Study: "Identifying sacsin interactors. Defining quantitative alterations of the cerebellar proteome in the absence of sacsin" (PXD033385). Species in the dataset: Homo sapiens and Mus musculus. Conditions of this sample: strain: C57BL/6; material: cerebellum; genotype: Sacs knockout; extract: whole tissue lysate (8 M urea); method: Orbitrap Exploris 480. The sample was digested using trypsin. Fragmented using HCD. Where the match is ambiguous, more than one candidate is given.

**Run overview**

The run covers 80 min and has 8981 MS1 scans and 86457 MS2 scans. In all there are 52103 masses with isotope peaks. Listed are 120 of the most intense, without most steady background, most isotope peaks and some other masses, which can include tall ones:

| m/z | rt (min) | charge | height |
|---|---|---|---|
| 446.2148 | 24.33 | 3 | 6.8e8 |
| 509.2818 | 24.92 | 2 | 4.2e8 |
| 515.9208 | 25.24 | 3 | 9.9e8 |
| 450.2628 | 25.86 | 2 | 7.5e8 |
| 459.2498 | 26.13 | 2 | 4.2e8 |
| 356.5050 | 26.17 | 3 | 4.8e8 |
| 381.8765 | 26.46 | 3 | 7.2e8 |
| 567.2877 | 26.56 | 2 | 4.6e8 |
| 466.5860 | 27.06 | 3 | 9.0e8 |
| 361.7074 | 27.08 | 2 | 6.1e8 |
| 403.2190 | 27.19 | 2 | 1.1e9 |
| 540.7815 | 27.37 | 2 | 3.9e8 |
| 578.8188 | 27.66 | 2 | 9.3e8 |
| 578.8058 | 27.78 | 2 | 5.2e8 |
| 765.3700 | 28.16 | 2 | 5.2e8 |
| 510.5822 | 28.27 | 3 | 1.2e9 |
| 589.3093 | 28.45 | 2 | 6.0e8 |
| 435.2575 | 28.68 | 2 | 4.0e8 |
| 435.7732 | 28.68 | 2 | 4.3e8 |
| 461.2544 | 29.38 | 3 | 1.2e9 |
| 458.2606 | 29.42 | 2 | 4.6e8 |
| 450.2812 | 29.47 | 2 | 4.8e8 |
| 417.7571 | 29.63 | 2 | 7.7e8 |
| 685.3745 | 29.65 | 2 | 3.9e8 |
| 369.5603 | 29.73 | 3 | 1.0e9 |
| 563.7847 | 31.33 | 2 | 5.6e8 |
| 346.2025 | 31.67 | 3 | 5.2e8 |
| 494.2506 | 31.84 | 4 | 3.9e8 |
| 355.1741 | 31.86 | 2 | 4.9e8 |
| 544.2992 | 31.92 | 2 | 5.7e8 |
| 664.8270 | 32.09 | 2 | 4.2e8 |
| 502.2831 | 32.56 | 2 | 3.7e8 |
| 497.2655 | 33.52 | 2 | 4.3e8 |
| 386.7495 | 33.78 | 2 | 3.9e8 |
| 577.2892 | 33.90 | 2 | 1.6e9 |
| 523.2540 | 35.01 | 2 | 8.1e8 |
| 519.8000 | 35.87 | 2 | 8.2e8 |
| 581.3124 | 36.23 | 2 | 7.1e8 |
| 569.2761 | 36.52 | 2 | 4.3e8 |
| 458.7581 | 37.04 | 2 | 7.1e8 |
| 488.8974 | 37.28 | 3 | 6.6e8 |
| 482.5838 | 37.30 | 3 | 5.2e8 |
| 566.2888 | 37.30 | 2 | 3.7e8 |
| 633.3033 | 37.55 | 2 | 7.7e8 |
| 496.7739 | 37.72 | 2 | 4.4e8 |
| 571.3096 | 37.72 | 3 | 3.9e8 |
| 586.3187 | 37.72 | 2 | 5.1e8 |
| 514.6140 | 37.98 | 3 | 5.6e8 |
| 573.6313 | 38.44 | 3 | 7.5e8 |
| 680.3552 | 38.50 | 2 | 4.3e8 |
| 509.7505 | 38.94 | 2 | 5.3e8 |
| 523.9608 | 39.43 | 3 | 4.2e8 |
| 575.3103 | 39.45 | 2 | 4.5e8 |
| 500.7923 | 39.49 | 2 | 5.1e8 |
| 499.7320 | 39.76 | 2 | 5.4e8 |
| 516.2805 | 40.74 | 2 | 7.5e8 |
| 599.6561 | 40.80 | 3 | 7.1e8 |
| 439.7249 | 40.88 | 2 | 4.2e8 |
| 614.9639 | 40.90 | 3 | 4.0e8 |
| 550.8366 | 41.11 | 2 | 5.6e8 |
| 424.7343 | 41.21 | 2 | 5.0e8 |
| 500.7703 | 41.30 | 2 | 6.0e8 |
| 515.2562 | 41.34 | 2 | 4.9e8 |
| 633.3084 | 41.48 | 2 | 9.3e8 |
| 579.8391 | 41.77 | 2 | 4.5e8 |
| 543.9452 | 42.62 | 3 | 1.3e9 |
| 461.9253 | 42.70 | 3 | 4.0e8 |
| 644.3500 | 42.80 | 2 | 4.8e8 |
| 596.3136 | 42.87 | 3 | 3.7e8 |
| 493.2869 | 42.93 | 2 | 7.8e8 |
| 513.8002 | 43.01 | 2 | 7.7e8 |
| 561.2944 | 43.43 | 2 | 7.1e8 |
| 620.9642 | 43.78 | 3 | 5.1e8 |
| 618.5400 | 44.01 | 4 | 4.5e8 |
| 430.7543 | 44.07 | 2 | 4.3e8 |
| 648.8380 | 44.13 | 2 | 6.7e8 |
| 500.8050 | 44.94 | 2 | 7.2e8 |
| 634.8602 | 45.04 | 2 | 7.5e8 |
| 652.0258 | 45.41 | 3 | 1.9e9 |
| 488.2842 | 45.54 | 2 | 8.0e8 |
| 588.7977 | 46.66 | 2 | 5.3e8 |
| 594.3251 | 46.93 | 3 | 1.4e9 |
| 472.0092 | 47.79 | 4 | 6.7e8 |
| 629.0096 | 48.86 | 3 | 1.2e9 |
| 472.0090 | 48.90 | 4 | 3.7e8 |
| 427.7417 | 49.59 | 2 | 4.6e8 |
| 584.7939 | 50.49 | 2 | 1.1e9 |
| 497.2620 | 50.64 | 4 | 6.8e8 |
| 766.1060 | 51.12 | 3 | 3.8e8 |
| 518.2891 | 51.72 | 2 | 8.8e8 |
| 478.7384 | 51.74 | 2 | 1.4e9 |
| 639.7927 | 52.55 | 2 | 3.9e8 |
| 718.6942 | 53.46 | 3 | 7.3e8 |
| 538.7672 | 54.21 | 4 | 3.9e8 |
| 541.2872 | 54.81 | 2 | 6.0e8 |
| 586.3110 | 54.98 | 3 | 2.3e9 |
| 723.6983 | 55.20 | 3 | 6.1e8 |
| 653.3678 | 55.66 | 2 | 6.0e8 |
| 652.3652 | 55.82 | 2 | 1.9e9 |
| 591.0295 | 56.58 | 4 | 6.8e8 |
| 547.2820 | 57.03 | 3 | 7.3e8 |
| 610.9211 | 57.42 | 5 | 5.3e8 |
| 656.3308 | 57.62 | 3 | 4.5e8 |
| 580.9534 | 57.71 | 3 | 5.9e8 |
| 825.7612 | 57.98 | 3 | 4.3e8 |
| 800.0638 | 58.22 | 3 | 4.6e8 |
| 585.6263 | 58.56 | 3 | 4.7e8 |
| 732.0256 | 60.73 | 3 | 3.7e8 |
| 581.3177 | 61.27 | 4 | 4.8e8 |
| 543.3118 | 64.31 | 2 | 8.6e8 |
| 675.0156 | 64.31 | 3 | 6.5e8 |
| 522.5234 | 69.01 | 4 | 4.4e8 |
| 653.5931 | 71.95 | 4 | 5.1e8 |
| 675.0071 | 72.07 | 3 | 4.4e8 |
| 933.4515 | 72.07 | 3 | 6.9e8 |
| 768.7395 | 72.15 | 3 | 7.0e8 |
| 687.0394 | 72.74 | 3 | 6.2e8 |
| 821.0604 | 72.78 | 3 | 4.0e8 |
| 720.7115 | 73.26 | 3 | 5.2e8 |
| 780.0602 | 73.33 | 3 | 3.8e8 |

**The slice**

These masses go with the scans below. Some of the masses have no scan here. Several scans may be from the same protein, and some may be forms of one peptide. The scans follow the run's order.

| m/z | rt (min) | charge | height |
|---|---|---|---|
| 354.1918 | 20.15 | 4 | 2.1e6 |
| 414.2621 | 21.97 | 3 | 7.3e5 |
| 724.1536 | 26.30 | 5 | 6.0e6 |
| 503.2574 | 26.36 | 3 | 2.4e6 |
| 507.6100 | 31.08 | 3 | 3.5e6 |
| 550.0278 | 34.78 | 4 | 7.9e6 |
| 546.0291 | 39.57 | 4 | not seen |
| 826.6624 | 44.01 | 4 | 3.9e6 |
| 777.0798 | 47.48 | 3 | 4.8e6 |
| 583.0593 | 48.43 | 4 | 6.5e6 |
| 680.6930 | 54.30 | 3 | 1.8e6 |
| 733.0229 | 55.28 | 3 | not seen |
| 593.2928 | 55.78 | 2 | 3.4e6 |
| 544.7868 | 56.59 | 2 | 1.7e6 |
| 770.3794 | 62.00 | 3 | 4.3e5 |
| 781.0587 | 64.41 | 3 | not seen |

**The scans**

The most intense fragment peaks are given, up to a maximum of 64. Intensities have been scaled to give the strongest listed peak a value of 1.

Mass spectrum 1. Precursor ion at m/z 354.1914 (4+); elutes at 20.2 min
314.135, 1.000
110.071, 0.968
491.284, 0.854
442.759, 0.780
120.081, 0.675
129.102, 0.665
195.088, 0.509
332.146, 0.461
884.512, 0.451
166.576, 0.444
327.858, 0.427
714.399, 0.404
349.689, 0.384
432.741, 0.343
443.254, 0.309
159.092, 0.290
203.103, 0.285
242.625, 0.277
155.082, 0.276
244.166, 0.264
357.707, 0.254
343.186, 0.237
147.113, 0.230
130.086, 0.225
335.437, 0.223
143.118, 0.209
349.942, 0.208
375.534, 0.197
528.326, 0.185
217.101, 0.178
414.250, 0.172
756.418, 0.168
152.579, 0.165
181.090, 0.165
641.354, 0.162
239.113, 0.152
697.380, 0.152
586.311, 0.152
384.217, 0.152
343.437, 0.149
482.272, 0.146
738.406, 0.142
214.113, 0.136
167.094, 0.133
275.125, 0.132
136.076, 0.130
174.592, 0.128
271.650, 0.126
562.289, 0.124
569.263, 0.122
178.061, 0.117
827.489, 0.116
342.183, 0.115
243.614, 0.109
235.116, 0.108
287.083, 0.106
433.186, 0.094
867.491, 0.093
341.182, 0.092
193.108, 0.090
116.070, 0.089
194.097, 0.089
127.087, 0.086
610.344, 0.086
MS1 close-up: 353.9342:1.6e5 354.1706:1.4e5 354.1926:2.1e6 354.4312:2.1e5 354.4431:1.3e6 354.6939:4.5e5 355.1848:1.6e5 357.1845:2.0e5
Plausible peptides:
- GHHTPGLWRQPK: 99%
From: Rho guanine nucleotide exchange factor 33 (Arhgef33, Q8BW86)
Peak assignments:
* 147.113 = y1 +K
* 244.166 = y2 +P
* 528.326 = y4 +RQ
* 714.399 = y5 +W
* 357.707 = y5(2+)
* 827.489 = y6 +L
* 414.250 = y6(2+)
* 884.512 = y7 +G
* 442.759 = y7(2+)
* 491.284 = y8(2+) +P
* 327.858 = y8(3+)
* 610.344 = y10(2+) +HT
* 195.088 = b2 +GH
* 332.146 = b3 +H
* 166.576 = b3(2+)
* 433.186 = b4 +T
* 217.101 = b4(2+)
* 129.102 = y1-18
* 130.086 = y1-17
* 697.380 = y5-17
* 867.491 = y7-17
* 314.135 = b3-18
* 569.263 = b6-18
* 167.094 = a2
* 349.689 = parent-18(4+)
* 349.942 = parent-17(4+)
* 127.087 = PG-28 internal
* 155.082 = PG internal
* 239.113 = HT internal
* 275.125 = HH internal
* 343.186 = WR internal
* 738.406 = PGLWRQ internal
* 110.071 = Imm-H
* 159.092 = Imm-W

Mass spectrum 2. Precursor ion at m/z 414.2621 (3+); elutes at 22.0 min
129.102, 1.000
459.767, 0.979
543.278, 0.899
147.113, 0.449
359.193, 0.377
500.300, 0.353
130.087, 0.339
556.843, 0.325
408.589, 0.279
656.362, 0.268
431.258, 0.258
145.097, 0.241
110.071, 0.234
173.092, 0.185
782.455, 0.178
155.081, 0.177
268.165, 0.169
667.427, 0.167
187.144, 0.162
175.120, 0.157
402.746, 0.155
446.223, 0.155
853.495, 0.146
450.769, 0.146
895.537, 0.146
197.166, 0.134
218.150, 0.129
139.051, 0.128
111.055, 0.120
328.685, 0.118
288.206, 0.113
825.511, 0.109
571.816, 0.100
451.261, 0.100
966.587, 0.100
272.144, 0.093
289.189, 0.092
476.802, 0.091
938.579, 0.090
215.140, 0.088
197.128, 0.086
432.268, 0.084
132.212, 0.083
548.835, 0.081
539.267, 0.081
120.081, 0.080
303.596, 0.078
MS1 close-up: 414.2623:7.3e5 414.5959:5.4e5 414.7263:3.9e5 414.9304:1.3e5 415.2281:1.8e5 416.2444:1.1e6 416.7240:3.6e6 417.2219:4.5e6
Plausible peptides:
- KIVNRLEVAAK: 99%
From: Talin-2 (Tln2, Q71LX4)
Peak assignments:
* 147.113 = y1 +K
* 218.150 = y2 +A
* 289.189 = y3 +A
* 145.097 = y3(2+)
* 450.769 = y8(2+)
* 500.300 = y9(2+) +V
* 556.843 = y10(2+) +I
* 476.802 = b8(2+)
* 129.102 = y1-18
* 130.087 = y1-17
* 408.589 = parent-17(3+)

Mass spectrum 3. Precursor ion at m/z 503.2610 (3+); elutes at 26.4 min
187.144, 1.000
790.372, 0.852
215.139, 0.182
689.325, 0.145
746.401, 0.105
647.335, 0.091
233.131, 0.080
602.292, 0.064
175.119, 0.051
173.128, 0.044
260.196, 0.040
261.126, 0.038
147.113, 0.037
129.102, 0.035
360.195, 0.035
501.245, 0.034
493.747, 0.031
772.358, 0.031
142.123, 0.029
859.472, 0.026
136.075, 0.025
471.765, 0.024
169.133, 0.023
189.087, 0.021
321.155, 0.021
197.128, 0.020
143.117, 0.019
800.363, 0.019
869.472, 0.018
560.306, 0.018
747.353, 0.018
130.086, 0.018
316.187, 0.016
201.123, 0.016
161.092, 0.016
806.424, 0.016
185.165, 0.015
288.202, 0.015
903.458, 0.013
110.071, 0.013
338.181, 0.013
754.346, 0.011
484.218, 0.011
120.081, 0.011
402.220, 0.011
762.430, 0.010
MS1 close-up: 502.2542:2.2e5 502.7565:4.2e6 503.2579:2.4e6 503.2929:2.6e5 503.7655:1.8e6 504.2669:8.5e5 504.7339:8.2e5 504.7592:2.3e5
Plausible peptides:
- QQVTM(ox)VSDTEILK: 40%
From: Constitutive coactivator of peroxisome proliferator-activated receptor gamma (FAM120B, Q96EK7, Homo sapiens), if the peptide is right
Peak assignments:
* 147.113 = y1 +K
* 260.196 = y2 +L
* 187.144 = y3(2+) +I
* 790.372 = b7
* 129.102 = y1-18
* 130.086 = y1-17
* 338.181 = b3-18
* 772.358 = b7-18
* 173.128 = VT-28 internal
* 201.123 = VT internal

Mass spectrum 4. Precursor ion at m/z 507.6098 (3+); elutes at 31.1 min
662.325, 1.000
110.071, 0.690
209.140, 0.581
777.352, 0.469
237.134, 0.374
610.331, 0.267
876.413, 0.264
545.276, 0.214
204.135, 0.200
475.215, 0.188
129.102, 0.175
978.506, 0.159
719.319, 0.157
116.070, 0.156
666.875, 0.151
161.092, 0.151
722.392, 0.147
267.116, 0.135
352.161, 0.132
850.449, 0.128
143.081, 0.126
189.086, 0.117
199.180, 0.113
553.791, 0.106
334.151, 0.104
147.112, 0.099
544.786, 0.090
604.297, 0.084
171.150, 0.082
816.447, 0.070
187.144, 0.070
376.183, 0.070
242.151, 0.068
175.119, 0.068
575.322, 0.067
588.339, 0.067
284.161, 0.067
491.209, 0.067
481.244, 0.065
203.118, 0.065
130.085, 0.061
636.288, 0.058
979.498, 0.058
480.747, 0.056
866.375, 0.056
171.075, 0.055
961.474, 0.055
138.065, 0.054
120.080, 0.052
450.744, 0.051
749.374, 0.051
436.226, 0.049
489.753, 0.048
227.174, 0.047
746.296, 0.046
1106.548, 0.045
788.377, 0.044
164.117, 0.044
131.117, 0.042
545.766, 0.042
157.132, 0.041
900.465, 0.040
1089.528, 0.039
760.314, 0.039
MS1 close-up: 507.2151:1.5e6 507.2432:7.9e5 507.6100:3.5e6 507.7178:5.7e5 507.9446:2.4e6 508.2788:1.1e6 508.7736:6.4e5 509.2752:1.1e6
Plausible peptides:
- STILQQQFNRTGK: 99%
From: Talin-2 (Tln2, Q71LX4)
Peak assignments:
* 147.112 = y1 +K
* 204.135 = y2 +G
* 575.322 = y5 +NRT
* 722.392 = y6 +F
* 850.449 = y7 +Q
* 978.506 = y8 +Q
* 489.753 = y8(2+)
* 1106.548 = y9 +Q
* 553.791 = y9(2+)
* 610.331 = y10(2+) +L
* 666.875 = y11(2+) +I
* 189.086 = b2 +ST
* 129.102 = y1-18
* 130.085 = y1-17
* 961.474 = y8-17
* 480.747 = y8-18(2+)
* 481.244 = y8-17(2+)
* 1089.528 = y9-17
* 544.786 = y9-18(2+)
* 545.276 = y9-17(2+)
* 171.075 = b2-18
* 284.161 = b3-18
* 161.092 = a2
* 120.080 = Imm-F

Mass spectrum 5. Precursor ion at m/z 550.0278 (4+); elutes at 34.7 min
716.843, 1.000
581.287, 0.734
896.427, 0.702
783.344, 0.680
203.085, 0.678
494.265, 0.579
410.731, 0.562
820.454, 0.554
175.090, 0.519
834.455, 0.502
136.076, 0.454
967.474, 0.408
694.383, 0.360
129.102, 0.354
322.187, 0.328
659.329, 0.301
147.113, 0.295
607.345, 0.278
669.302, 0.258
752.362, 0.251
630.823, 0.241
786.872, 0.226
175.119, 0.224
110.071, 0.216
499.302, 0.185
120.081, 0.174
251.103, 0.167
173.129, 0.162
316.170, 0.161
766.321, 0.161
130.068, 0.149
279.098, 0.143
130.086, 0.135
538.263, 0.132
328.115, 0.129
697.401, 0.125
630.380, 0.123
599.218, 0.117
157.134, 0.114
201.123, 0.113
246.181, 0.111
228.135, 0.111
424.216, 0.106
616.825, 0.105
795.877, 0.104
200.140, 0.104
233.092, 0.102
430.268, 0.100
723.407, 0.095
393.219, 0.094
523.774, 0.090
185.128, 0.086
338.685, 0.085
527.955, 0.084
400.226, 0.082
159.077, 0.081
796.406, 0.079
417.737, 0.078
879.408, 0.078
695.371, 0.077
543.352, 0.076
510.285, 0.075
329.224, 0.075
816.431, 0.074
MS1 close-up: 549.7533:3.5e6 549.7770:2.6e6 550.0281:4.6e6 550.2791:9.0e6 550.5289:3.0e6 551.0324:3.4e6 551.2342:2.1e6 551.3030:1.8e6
Plausible peptides:
- GRVSVPTHPDDVGDASLTM(ox)VK: 99%
From: Versican core protein (Vcan, Q62059)
Peak assignments:
* 147.113 = y1 +K
* 246.181 = y2 +V
* 393.219 = y3 +M(ox)
* 494.265 = y4 +T
* 607.345 = y5 +L
* 694.383 = y6 +S
* 400.226 = b4
* 499.302 = b5 +V
* 697.401 = b7 +PT
* 834.455 = b8 +H
* 417.737 = b8(2+)
* 523.774 = b10(2+) +PD
* 581.287 = b11(2+) +D
* 630.823 = b12(2+) +V
* 659.329 = b13(2+) +G
* 716.843 = b14(2+) +D
* 752.362 = b15(2+) +A
* 795.877 = b16(2+) +S
* 129.102 = y1-18
* 130.086 = y1-17
* 430.268 = y4-64
* 543.352 = y5-64
* 630.380 = y6-64
* 338.685 = y6-18(2+)
* 786.872 = b16-18(2+)
* 967.474 = b19-18(2+)
* 159.077 = AS internal
* 173.129 = SL-28 internal
* 201.123 = SL internal
* 328.115 = PDD internal
* 110.071 = Imm-H
Probable co-eluting peptide: MALNMNNYK, charge 2, m/z 549.75; its peaks: b2 203.085, b3 316.170, y4 538.263, y5 669.302, y6 783.344, y7 896.427

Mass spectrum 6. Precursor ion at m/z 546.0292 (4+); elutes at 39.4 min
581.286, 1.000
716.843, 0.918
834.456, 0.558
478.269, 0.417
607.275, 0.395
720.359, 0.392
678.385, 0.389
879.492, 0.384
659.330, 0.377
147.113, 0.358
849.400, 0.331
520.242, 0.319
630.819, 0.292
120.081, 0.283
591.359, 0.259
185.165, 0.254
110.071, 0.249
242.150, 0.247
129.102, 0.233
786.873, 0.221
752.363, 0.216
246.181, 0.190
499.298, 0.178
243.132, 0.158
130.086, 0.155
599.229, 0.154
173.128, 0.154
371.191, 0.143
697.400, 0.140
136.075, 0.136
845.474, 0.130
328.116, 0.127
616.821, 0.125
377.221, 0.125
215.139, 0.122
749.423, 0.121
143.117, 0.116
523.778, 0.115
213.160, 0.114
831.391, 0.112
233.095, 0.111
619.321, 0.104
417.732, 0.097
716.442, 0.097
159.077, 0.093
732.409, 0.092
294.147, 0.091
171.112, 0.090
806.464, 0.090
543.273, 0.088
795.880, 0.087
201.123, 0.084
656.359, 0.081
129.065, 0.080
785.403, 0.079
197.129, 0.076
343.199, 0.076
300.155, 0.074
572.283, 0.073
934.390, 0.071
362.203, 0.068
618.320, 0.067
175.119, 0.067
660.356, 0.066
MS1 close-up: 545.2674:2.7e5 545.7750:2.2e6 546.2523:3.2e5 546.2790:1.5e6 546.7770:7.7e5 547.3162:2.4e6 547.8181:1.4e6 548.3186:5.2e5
Against scan 5, the neutral mass is about 15.99 Da lighter. The peaks in common include that scan's b11(2+), b12(2+), b13(2+), b14(2+), b15(2+), b16(2+), y1 and y2. Moved by the same mass: that scan's y3 to 377.221, y4 to 478.269, y6 to 678.385.
Plausible peptides:
- GRVSVPTHPDDVGDASLTMVK: 99%
From: Versican core protein (Vcan, Q62059)
Peak assignments:
* 147.113 = y1 +K
* 246.181 = y2 +V
* 377.221 = y3 +M
* 478.269 = y4 +T
* 678.385 = y6 +SL
* 749.423 = y7 +A
* 499.298 = b5
* 697.400 = b7 +PT
* 834.456 = b8 +H
* 417.732 = b8(2+)
* 523.778 = b10(2+) +PD
* 581.286 = b11(2+) +D
* 630.819 = b12(2+) +V
* 659.330 = b13(2+) +G
* 716.843 = b14(2+) +D
* 752.363 = b15(2+) +A
* 795.880 = b16(2+) +S
* 129.102 = y1-18
* 130.086 = y1-17
* 572.283 = b11-18(2+)
* 786.873 = b16-18(2+)
* 806.464 = a8
* 159.077 = AS internal
* 173.128 = SL-28 internal
* 197.129 = VP internal
* 201.123 = SL internal
* 215.139 = LT internal
* 233.095 = TM internal
* 328.116 = PDD internal
* 599.229 = PDDVGD internal
* 110.071 = Imm-H

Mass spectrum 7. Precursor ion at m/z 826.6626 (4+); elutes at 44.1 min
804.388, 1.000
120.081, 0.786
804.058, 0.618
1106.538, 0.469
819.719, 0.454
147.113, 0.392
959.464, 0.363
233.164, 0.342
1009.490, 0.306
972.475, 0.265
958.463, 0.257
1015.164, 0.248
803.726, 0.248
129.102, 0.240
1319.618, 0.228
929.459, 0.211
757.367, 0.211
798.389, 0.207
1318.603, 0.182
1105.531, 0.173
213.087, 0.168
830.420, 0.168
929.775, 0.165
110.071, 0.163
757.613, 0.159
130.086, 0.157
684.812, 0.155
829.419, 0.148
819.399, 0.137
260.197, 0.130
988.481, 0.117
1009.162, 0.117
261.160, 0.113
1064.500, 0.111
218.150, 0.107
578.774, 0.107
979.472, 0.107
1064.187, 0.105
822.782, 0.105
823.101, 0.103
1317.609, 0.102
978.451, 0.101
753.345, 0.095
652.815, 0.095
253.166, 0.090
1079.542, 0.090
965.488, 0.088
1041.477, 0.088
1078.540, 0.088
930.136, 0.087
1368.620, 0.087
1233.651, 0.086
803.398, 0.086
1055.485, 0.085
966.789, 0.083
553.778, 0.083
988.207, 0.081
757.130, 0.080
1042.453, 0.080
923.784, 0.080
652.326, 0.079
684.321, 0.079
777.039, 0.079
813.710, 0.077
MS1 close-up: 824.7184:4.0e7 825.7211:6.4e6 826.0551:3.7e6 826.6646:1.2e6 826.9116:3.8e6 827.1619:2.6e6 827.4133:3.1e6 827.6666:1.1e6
Plausible peptides:
- LFQEC(cam)C(cam)PHSTDRVVLIGGKPDRVVEC(triox)IK: 35%
From: Heterogeneous nuclear ribonucleoprotein K (Hnrnpk, P61979), if the peptide is right
Peak assignments:
* 147.113 = y1 +K
* 260.197 = y2 +I
* 1009.490 = y8
* 1106.538 = y9 +P
* 553.778 = y9(2+)
* 1233.651 = y22(2+)
* 822.782 = y22(3+)
* 929.459 = y24(3+) +C(cam)C(cam)
* 972.475 = y25(3+) +E
* 1015.164 = y26(3+) +Q
* 1064.187 = y27(3+) +F
* 798.389 = y27(4+)
* 261.160 = b2 +LF
* 804.058 = b21(3+)
* 129.102 = y1-18
* 130.086 = y1-17
* 233.164 = a2
* 110.071 = Imm-H
* 120.081 = Imm-F
* 804.388 = b21(3+)+i

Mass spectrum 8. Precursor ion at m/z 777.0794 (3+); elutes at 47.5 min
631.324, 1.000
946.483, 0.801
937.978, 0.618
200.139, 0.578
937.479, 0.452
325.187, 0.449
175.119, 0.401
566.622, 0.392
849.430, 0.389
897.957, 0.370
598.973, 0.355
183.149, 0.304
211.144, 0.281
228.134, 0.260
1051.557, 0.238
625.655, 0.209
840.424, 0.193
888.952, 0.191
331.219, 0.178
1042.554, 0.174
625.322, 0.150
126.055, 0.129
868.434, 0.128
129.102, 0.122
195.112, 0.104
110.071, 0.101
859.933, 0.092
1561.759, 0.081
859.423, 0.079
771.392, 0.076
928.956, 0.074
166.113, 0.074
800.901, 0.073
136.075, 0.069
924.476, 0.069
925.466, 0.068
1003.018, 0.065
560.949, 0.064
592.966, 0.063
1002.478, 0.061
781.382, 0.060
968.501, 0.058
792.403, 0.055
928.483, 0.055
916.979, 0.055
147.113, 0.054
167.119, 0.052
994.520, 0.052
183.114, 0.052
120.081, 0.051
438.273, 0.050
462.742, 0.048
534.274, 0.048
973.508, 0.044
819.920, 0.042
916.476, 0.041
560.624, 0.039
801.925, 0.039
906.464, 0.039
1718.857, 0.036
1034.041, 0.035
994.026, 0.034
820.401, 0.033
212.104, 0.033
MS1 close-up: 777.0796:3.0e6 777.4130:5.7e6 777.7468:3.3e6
Plausible peptides:
- NLPLPPPPPPRGGDLMAYDRR: 90%
From: Heterogeneous nuclear ribonucleoprotein K (Hnrnpk, P61979)
Peak assignments:
* 175.119 = y1 +R
* 331.219 = y2 +R
* 166.113 = y2(2+)
* 924.476 = y7
* 462.742 = y7(2+)
* 800.901 = y14(2+)
* 849.430 = y15(2+) +P
* 897.957 = y16(2+) +P
* 946.483 = y17(2+) +P
* 1003.018 = y18(2+) +L
* 1051.557 = y19(2+) +P
* 228.134 = b2 +NL
* 325.187 = b3 +P
* 438.273 = b4 +L
* 906.464 = y7-18
* 840.424 = y15-18(2+)
* 888.952 = y16-18(2+)
* 937.479 = y17-18(2+)
* 937.978 = y17-17(2+)
* 994.026 = y18-18(2+)
* 994.520 = y18-17(2+)
* 1042.554 = y19-18(2+)
* 200.139 = a2
* 167.119 = PP-28 internal
* 183.149 = LP-28 internal
* 195.112 = PP internal
* 211.144 = LP internal
* 136.075 = Imm-Y

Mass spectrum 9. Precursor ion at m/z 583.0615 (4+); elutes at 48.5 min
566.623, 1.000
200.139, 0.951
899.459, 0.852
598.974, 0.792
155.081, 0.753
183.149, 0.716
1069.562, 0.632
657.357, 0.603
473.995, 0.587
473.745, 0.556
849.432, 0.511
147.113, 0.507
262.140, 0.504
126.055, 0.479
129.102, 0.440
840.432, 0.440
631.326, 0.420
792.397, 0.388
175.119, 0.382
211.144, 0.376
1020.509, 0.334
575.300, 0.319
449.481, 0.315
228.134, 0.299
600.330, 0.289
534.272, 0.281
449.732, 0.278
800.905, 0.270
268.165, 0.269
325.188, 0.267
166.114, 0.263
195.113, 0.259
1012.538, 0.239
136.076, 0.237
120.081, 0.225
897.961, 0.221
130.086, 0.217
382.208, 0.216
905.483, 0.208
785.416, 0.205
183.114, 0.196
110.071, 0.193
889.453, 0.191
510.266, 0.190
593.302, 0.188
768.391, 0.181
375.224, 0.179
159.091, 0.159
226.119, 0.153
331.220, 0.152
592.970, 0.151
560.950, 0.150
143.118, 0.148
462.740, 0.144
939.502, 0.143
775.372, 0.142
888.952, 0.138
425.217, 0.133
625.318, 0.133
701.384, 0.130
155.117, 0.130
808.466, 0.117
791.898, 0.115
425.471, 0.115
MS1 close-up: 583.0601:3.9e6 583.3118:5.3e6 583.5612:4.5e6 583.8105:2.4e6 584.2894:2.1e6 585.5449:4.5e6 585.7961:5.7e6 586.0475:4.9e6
Same neutral mass as scan 8, at another charge. Recurring here: that scan's b3, y1, y2, y2(2+), y7(2+), y14(2+), y15(2+) and y16(2+).
Plausible peptides:
- NLPLPPPPPPRGGDLMAYDRR: 90%
From: Heterogeneous nuclear ribonucleoprotein K (Hnrnpk, P61979)
Peak assignments:
* 175.119 = y1 +R
* 331.220 = y2 +R
* 166.114 = y2(2+)
* 462.740 = y7(2+)
* 800.905 = y14(2+)
* 534.272 = y14(3+)
* 849.432 = y15(2+) +P
* 566.623 = y15(3+)
* 897.961 = y16(2+) +P
* 598.974 = y16(3+)
* 631.326 = y17(3+) +P
* 228.134 = b2 +NL
* 325.188 = b3 +P
* 791.898 = y14-18(2+)
* 792.397 = y14-17(2+)
* 840.432 = y15-18(2+)
* 888.952 = y16-18(2+)
* 889.453 = y16-17(2+)
* 808.466 = b8-18
* 200.139 = a2
* 183.149 = LP-28 internal
* 195.113 = PP internal
* 211.144 = LP internal
* 136.076 = Imm-Y

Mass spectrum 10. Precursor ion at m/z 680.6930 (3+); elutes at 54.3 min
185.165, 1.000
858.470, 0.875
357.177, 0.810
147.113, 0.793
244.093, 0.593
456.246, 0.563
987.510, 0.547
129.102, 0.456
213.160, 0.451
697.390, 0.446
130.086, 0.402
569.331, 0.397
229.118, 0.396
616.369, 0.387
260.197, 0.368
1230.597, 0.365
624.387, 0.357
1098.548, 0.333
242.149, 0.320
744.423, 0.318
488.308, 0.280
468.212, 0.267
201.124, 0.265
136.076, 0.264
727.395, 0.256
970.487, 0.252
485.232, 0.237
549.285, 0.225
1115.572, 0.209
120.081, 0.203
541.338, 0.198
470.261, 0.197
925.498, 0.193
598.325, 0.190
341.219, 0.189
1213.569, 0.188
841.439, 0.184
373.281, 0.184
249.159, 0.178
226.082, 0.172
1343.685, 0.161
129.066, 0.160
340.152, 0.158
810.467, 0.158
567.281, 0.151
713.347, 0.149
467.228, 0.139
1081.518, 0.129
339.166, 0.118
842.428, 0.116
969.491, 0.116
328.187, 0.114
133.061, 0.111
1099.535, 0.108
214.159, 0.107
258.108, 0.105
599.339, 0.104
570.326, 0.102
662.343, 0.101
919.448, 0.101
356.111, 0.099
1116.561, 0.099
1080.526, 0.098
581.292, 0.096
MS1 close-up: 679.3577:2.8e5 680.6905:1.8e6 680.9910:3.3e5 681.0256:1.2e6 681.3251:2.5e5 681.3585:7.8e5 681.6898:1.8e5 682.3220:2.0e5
Plausible peptides:
- VLQDLQLDQENQQDLLK: 99%
From: Leucine zipper transcription factor-like protein 1 (Lztfl1, Q9JHQ5)
Peak assignments:
* 147.113 = y1 +K
* 260.197 = y2 +L
* 373.281 = y3 +L
* 488.308 = y4 +D
* 616.369 = y5 +Q
* 744.423 = y6 +Q
* 858.470 = y7 +N
* 987.510 = y8 +E
* 1115.572 = y9 +Q
* 1230.597 = y10 +D
* 1343.685 = y11 +L
* 213.160 = b2 +VL
* 341.219 = b3 +Q
* 456.246 = b4 +D
* 569.331 = b5 +L
* 697.390 = b6 +Q
* 810.467 = b7 +L
* 925.498 = b8 +D
* 129.102 = y1-18
* 130.086 = y1-17
* 599.339 = y5-17
* 727.395 = y6-17
* 841.439 = y7-17
* 969.491 = y8-18
* 970.487 = y8-17
* 1098.548 = y9-17
* 549.285 = y9-18(2+)
* 1213.569 = y10-17
* 185.165 = a2
* 541.338 = a5
* 201.124 = DL-28 internal
* 229.118 = DL internal
* 242.149 = LQ internal
* 244.093 = QD internal
* 258.108 = QE internal
* 357.177 = LQD internal
* 470.261 = LQDL internal

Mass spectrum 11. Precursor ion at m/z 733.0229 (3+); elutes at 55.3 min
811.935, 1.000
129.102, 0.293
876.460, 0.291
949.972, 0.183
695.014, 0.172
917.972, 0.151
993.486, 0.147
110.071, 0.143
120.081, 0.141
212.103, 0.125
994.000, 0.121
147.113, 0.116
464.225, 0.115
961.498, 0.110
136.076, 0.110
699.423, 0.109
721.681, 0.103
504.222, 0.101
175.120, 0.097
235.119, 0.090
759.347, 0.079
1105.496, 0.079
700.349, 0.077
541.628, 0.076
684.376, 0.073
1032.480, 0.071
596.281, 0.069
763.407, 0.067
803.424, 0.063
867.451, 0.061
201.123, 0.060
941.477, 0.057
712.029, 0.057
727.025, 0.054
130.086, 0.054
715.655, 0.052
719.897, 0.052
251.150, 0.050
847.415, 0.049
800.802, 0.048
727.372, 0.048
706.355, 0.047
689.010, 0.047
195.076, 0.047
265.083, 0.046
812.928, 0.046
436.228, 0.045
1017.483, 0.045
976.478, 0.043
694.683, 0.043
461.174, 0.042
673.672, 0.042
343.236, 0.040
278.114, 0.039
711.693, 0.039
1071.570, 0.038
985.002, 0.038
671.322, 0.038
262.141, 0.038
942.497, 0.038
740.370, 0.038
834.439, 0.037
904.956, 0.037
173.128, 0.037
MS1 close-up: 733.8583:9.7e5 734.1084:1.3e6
Plausible peptides:
- NPSM(ox)EPSASTPFRVTGFLSR: 90%
From: Disabled homolog 2-interacting protein (Dab2ip, Q3UHC7)
Peak assignments:
* 175.120 = y1 +R
* 684.376 = y12(2+)
* 719.897 = y13(2+) +A
* 763.407 = y14(2+) +S
* 811.935 = y15(2+) +P
* 876.460 = y16(2+) +E
* 949.972 = y17(2+) +M(ox)
* 993.486 = y18(2+) +S
* 695.014 = y19(3+) +P
* 212.103 = b2 +NP
* 759.347 = b14(2+)
* 803.424 = y15-17(2+)
* 867.451 = y16-18(2+)
* 917.972 = y17-64(2+)
* 941.477 = y17-17(2+)
* 195.076 = b2-17
* 711.693 = parent-64(3+)
* 727.025 = parent-18(3+)
* 173.128 = VT-28 internal
* 201.123 = VT internal
* 120.081 = Imm-F
* 712.029 = parent-64(3+)+i

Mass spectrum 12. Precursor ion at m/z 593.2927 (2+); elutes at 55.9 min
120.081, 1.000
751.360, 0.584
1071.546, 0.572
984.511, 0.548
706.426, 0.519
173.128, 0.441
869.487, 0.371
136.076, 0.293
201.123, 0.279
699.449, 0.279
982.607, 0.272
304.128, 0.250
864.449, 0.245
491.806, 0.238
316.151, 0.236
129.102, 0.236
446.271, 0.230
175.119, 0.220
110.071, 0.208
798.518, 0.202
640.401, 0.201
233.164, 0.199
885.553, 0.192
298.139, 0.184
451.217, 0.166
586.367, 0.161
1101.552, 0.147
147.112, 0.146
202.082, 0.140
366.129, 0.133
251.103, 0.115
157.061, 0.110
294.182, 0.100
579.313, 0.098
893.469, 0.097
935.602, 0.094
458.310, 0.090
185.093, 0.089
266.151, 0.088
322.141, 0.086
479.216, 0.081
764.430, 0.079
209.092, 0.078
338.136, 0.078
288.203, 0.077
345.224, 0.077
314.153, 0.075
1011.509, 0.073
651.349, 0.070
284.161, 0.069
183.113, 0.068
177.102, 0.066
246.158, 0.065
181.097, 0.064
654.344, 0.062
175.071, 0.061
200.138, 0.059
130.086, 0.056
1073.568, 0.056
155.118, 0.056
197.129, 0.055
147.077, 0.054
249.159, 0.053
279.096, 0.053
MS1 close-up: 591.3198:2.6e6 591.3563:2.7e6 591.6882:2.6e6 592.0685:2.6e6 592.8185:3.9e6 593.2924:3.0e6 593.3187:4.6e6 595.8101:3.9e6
Plausible peptides:
- SSFIGDGDIFK: 99%
From: Adhesion G protein-coupled receptor B1 (Adgrb1, Q3UHD1)
Peak assignments:
* 147.112 = y1 +K
* 294.182 = y2 +F
* 579.313 = y5 +GDI
* 751.360 = y7 +GD
* 864.449 = y8 +I
* 1011.509 = y9 +F
* 175.071 = b2 +SS
* 322.141 = b3 +F
* 129.102 = y1-18
* 130.086 = y1-17
* 157.061 = b2-18
* 304.128 = b3-18
* 147.077 = a2
* 120.081 = Imm-F
Probable co-eluting peptide: LSDYLFTVAR, charge 2, m/z 592.82; its peaks: y1 175.119, b2 201.123, y2 246.158, b3 316.151, y3 345.224, y4 446.271, b4 479.216, y6 706.426, y7 869.487, y8 984.511, y9 1071.546

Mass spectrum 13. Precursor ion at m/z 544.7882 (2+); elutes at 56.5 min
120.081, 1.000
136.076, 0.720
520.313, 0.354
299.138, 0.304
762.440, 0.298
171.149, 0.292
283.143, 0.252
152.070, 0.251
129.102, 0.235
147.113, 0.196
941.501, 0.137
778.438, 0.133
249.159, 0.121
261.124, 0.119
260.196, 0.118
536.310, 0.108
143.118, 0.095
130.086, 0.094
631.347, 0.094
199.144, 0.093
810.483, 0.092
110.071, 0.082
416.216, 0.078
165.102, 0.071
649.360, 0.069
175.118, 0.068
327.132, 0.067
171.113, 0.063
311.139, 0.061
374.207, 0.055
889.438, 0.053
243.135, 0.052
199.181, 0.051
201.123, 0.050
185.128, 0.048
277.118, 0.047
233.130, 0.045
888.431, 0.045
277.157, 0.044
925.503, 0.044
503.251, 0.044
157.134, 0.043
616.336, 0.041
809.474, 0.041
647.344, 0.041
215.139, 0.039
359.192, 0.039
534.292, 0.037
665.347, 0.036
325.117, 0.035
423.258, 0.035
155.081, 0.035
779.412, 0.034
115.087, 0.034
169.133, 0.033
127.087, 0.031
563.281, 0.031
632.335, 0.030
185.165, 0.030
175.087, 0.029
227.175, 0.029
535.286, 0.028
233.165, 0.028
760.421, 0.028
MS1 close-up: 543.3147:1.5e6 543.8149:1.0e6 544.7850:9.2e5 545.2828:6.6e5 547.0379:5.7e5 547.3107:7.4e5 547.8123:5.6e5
Plausible peptides: unknown

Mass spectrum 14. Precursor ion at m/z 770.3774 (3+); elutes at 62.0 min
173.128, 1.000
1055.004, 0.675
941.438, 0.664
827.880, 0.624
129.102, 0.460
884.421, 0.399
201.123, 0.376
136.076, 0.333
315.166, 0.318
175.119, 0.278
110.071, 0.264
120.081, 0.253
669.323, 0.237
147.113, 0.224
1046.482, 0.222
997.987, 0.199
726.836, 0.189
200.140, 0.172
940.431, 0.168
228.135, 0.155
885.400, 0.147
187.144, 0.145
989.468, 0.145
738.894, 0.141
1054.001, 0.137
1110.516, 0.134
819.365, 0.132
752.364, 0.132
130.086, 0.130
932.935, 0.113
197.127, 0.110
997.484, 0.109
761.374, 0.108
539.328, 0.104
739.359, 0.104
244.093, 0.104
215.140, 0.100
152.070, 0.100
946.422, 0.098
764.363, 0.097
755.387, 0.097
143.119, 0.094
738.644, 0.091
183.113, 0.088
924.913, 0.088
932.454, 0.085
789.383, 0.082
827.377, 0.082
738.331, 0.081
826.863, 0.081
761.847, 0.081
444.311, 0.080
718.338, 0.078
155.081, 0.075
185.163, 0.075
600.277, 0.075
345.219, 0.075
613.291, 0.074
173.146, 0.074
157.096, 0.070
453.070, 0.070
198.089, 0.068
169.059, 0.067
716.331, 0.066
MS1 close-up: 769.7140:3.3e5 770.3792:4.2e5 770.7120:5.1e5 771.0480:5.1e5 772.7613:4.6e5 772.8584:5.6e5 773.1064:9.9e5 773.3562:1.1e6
Plausible peptides:
- TVNLNLW(ox)DTAGQEEYDRLR: 90%
From: Rho-related GTP-binding protein RhoG (Rhog, P84096)
Peak assignments:
* 175.119 = y1 +R
* 444.311 = y3 +RL
* 669.323 = y11(2+)
* 726.836 = y12(2+) +D
* 827.880 = y13(2+) +W(ox)
* 884.421 = y14(2+) +L
* 941.438 = y15(2+) +N
* 997.987 = y16(2+) +L
* 1055.004 = y17(2+) +N
* 201.123 = b2 +TV
* 315.166 = b3 +N
* 718.338 = y12-17(2+)
* 819.365 = y13-17(2+)
* 932.935 = y15-17(2+)
* 989.468 = y16-17(2+)
* 1046.482 = y17-17(2+)
* 183.113 = b2-18
* 173.128 = a2
* 764.363 = parent-18(3+)
* 200.140 = NL-28 internal
* 228.135 = NL internal
* 136.076 = Imm-Y

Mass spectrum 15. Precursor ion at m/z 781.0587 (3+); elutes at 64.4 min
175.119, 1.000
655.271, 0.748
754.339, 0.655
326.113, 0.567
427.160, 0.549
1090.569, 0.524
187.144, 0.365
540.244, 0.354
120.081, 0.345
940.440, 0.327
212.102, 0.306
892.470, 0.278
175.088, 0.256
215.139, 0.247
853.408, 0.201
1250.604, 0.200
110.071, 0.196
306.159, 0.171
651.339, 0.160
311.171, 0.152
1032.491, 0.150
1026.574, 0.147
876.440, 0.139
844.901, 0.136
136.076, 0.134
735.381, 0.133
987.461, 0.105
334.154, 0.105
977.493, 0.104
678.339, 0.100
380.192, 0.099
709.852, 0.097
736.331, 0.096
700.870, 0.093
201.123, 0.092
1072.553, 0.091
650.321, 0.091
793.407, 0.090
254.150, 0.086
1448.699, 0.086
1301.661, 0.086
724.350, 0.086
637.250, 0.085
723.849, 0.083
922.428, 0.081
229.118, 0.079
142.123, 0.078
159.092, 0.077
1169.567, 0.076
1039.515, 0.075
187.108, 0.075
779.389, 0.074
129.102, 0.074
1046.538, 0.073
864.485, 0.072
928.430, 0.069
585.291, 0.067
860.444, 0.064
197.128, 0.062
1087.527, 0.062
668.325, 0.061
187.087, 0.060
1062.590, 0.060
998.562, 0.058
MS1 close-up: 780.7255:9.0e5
Plausible peptides:
- LTGM(ox)AFRVPTPDVSVVDLTC(triox)R: 90%
From: Glyceraldehyde-3-phosphate dehydrogenase, testis-specific (GAPDHS, O14556, Homo sapiens)
Peak assignments:
* 175.119 = y1 +R
* 326.113 = y2 +C(triox)
* 427.160 = y3 +T
* 540.244 = y4 +L
* 655.271 = y5 +D
* 754.339 = y6 +V
* 853.408 = y7 +V
* 940.440 = y8 +S
* 1039.515 = y9 +V
* 215.139 = b2 +LT
* 793.407 = b7
* 892.470 = b8 +V
* 1090.569 = b10 +PT
* 736.331 = y6-18
* 922.428 = y8-18
* 197.128 = b2-18
* 254.150 = b3-18
* 1026.574 = b10-64
* 1072.553 = b10-18
* 187.144 = a2
* 187.108 = VS internal
* 201.123 = DL-28 internal
* 229.118 = DL internal
* 120.081 = Imm-F

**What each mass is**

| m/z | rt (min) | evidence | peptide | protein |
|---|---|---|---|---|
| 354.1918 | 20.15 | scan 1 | GHHTPGLWRQPK | Arhgef33 |
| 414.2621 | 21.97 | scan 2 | KIVNRLEVAAK | Tln2 |
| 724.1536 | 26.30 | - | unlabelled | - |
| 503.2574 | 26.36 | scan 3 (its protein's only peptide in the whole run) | QQVTM(ox)VSDTEILK (only a guess) | FAM120B, if the peptide is right (rests on one peptide) |
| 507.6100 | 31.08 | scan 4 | STILQQQFNRTGK | Tln2 |
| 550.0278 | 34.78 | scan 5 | GRVSVPTHPDDVGDASLTM(ox)VK | Vcan |
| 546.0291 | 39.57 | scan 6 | GRVSVPTHPDDVGDASLTMVK | Vcan |
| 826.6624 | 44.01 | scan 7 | LFQEC(cam)C(cam)PHSTDRVVLIGGKPDRVVEC(triox)IK (only a guess) | Hnrnpk, if the peptide is right |
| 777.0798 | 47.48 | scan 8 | NLPLPPPPPPRGGDLMAYDRR | Hnrnpk |
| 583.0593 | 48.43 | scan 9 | NLPLPPPPPPRGGDLMAYDRR | Hnrnpk |
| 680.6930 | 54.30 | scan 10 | VLQDLQLDQENQQDLLK | Lztfl1 |
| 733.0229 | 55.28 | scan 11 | NPSM(ox)EPSASTPFRVTGFLSR | Dab2ip |
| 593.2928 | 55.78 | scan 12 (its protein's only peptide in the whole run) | SSFIGDGDIFK | Adgrb1 (rests on one peptide) |
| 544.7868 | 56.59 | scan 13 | unlabelled | - |
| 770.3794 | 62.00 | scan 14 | TVNLNLW(ox)DTAGQEEYDRLR | Rhog |
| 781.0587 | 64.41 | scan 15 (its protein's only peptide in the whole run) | LTGM(ox)AFRVPTPDVSVVDLTC(triox)R | GAPDHS (rests on one peptide) |

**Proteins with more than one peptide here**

- Scans 2 and 4: 2 peptides of Talin-2 (Tln2, Q71LX4). These scans cover residues 433-445 and 916-926 of its 2375 residues.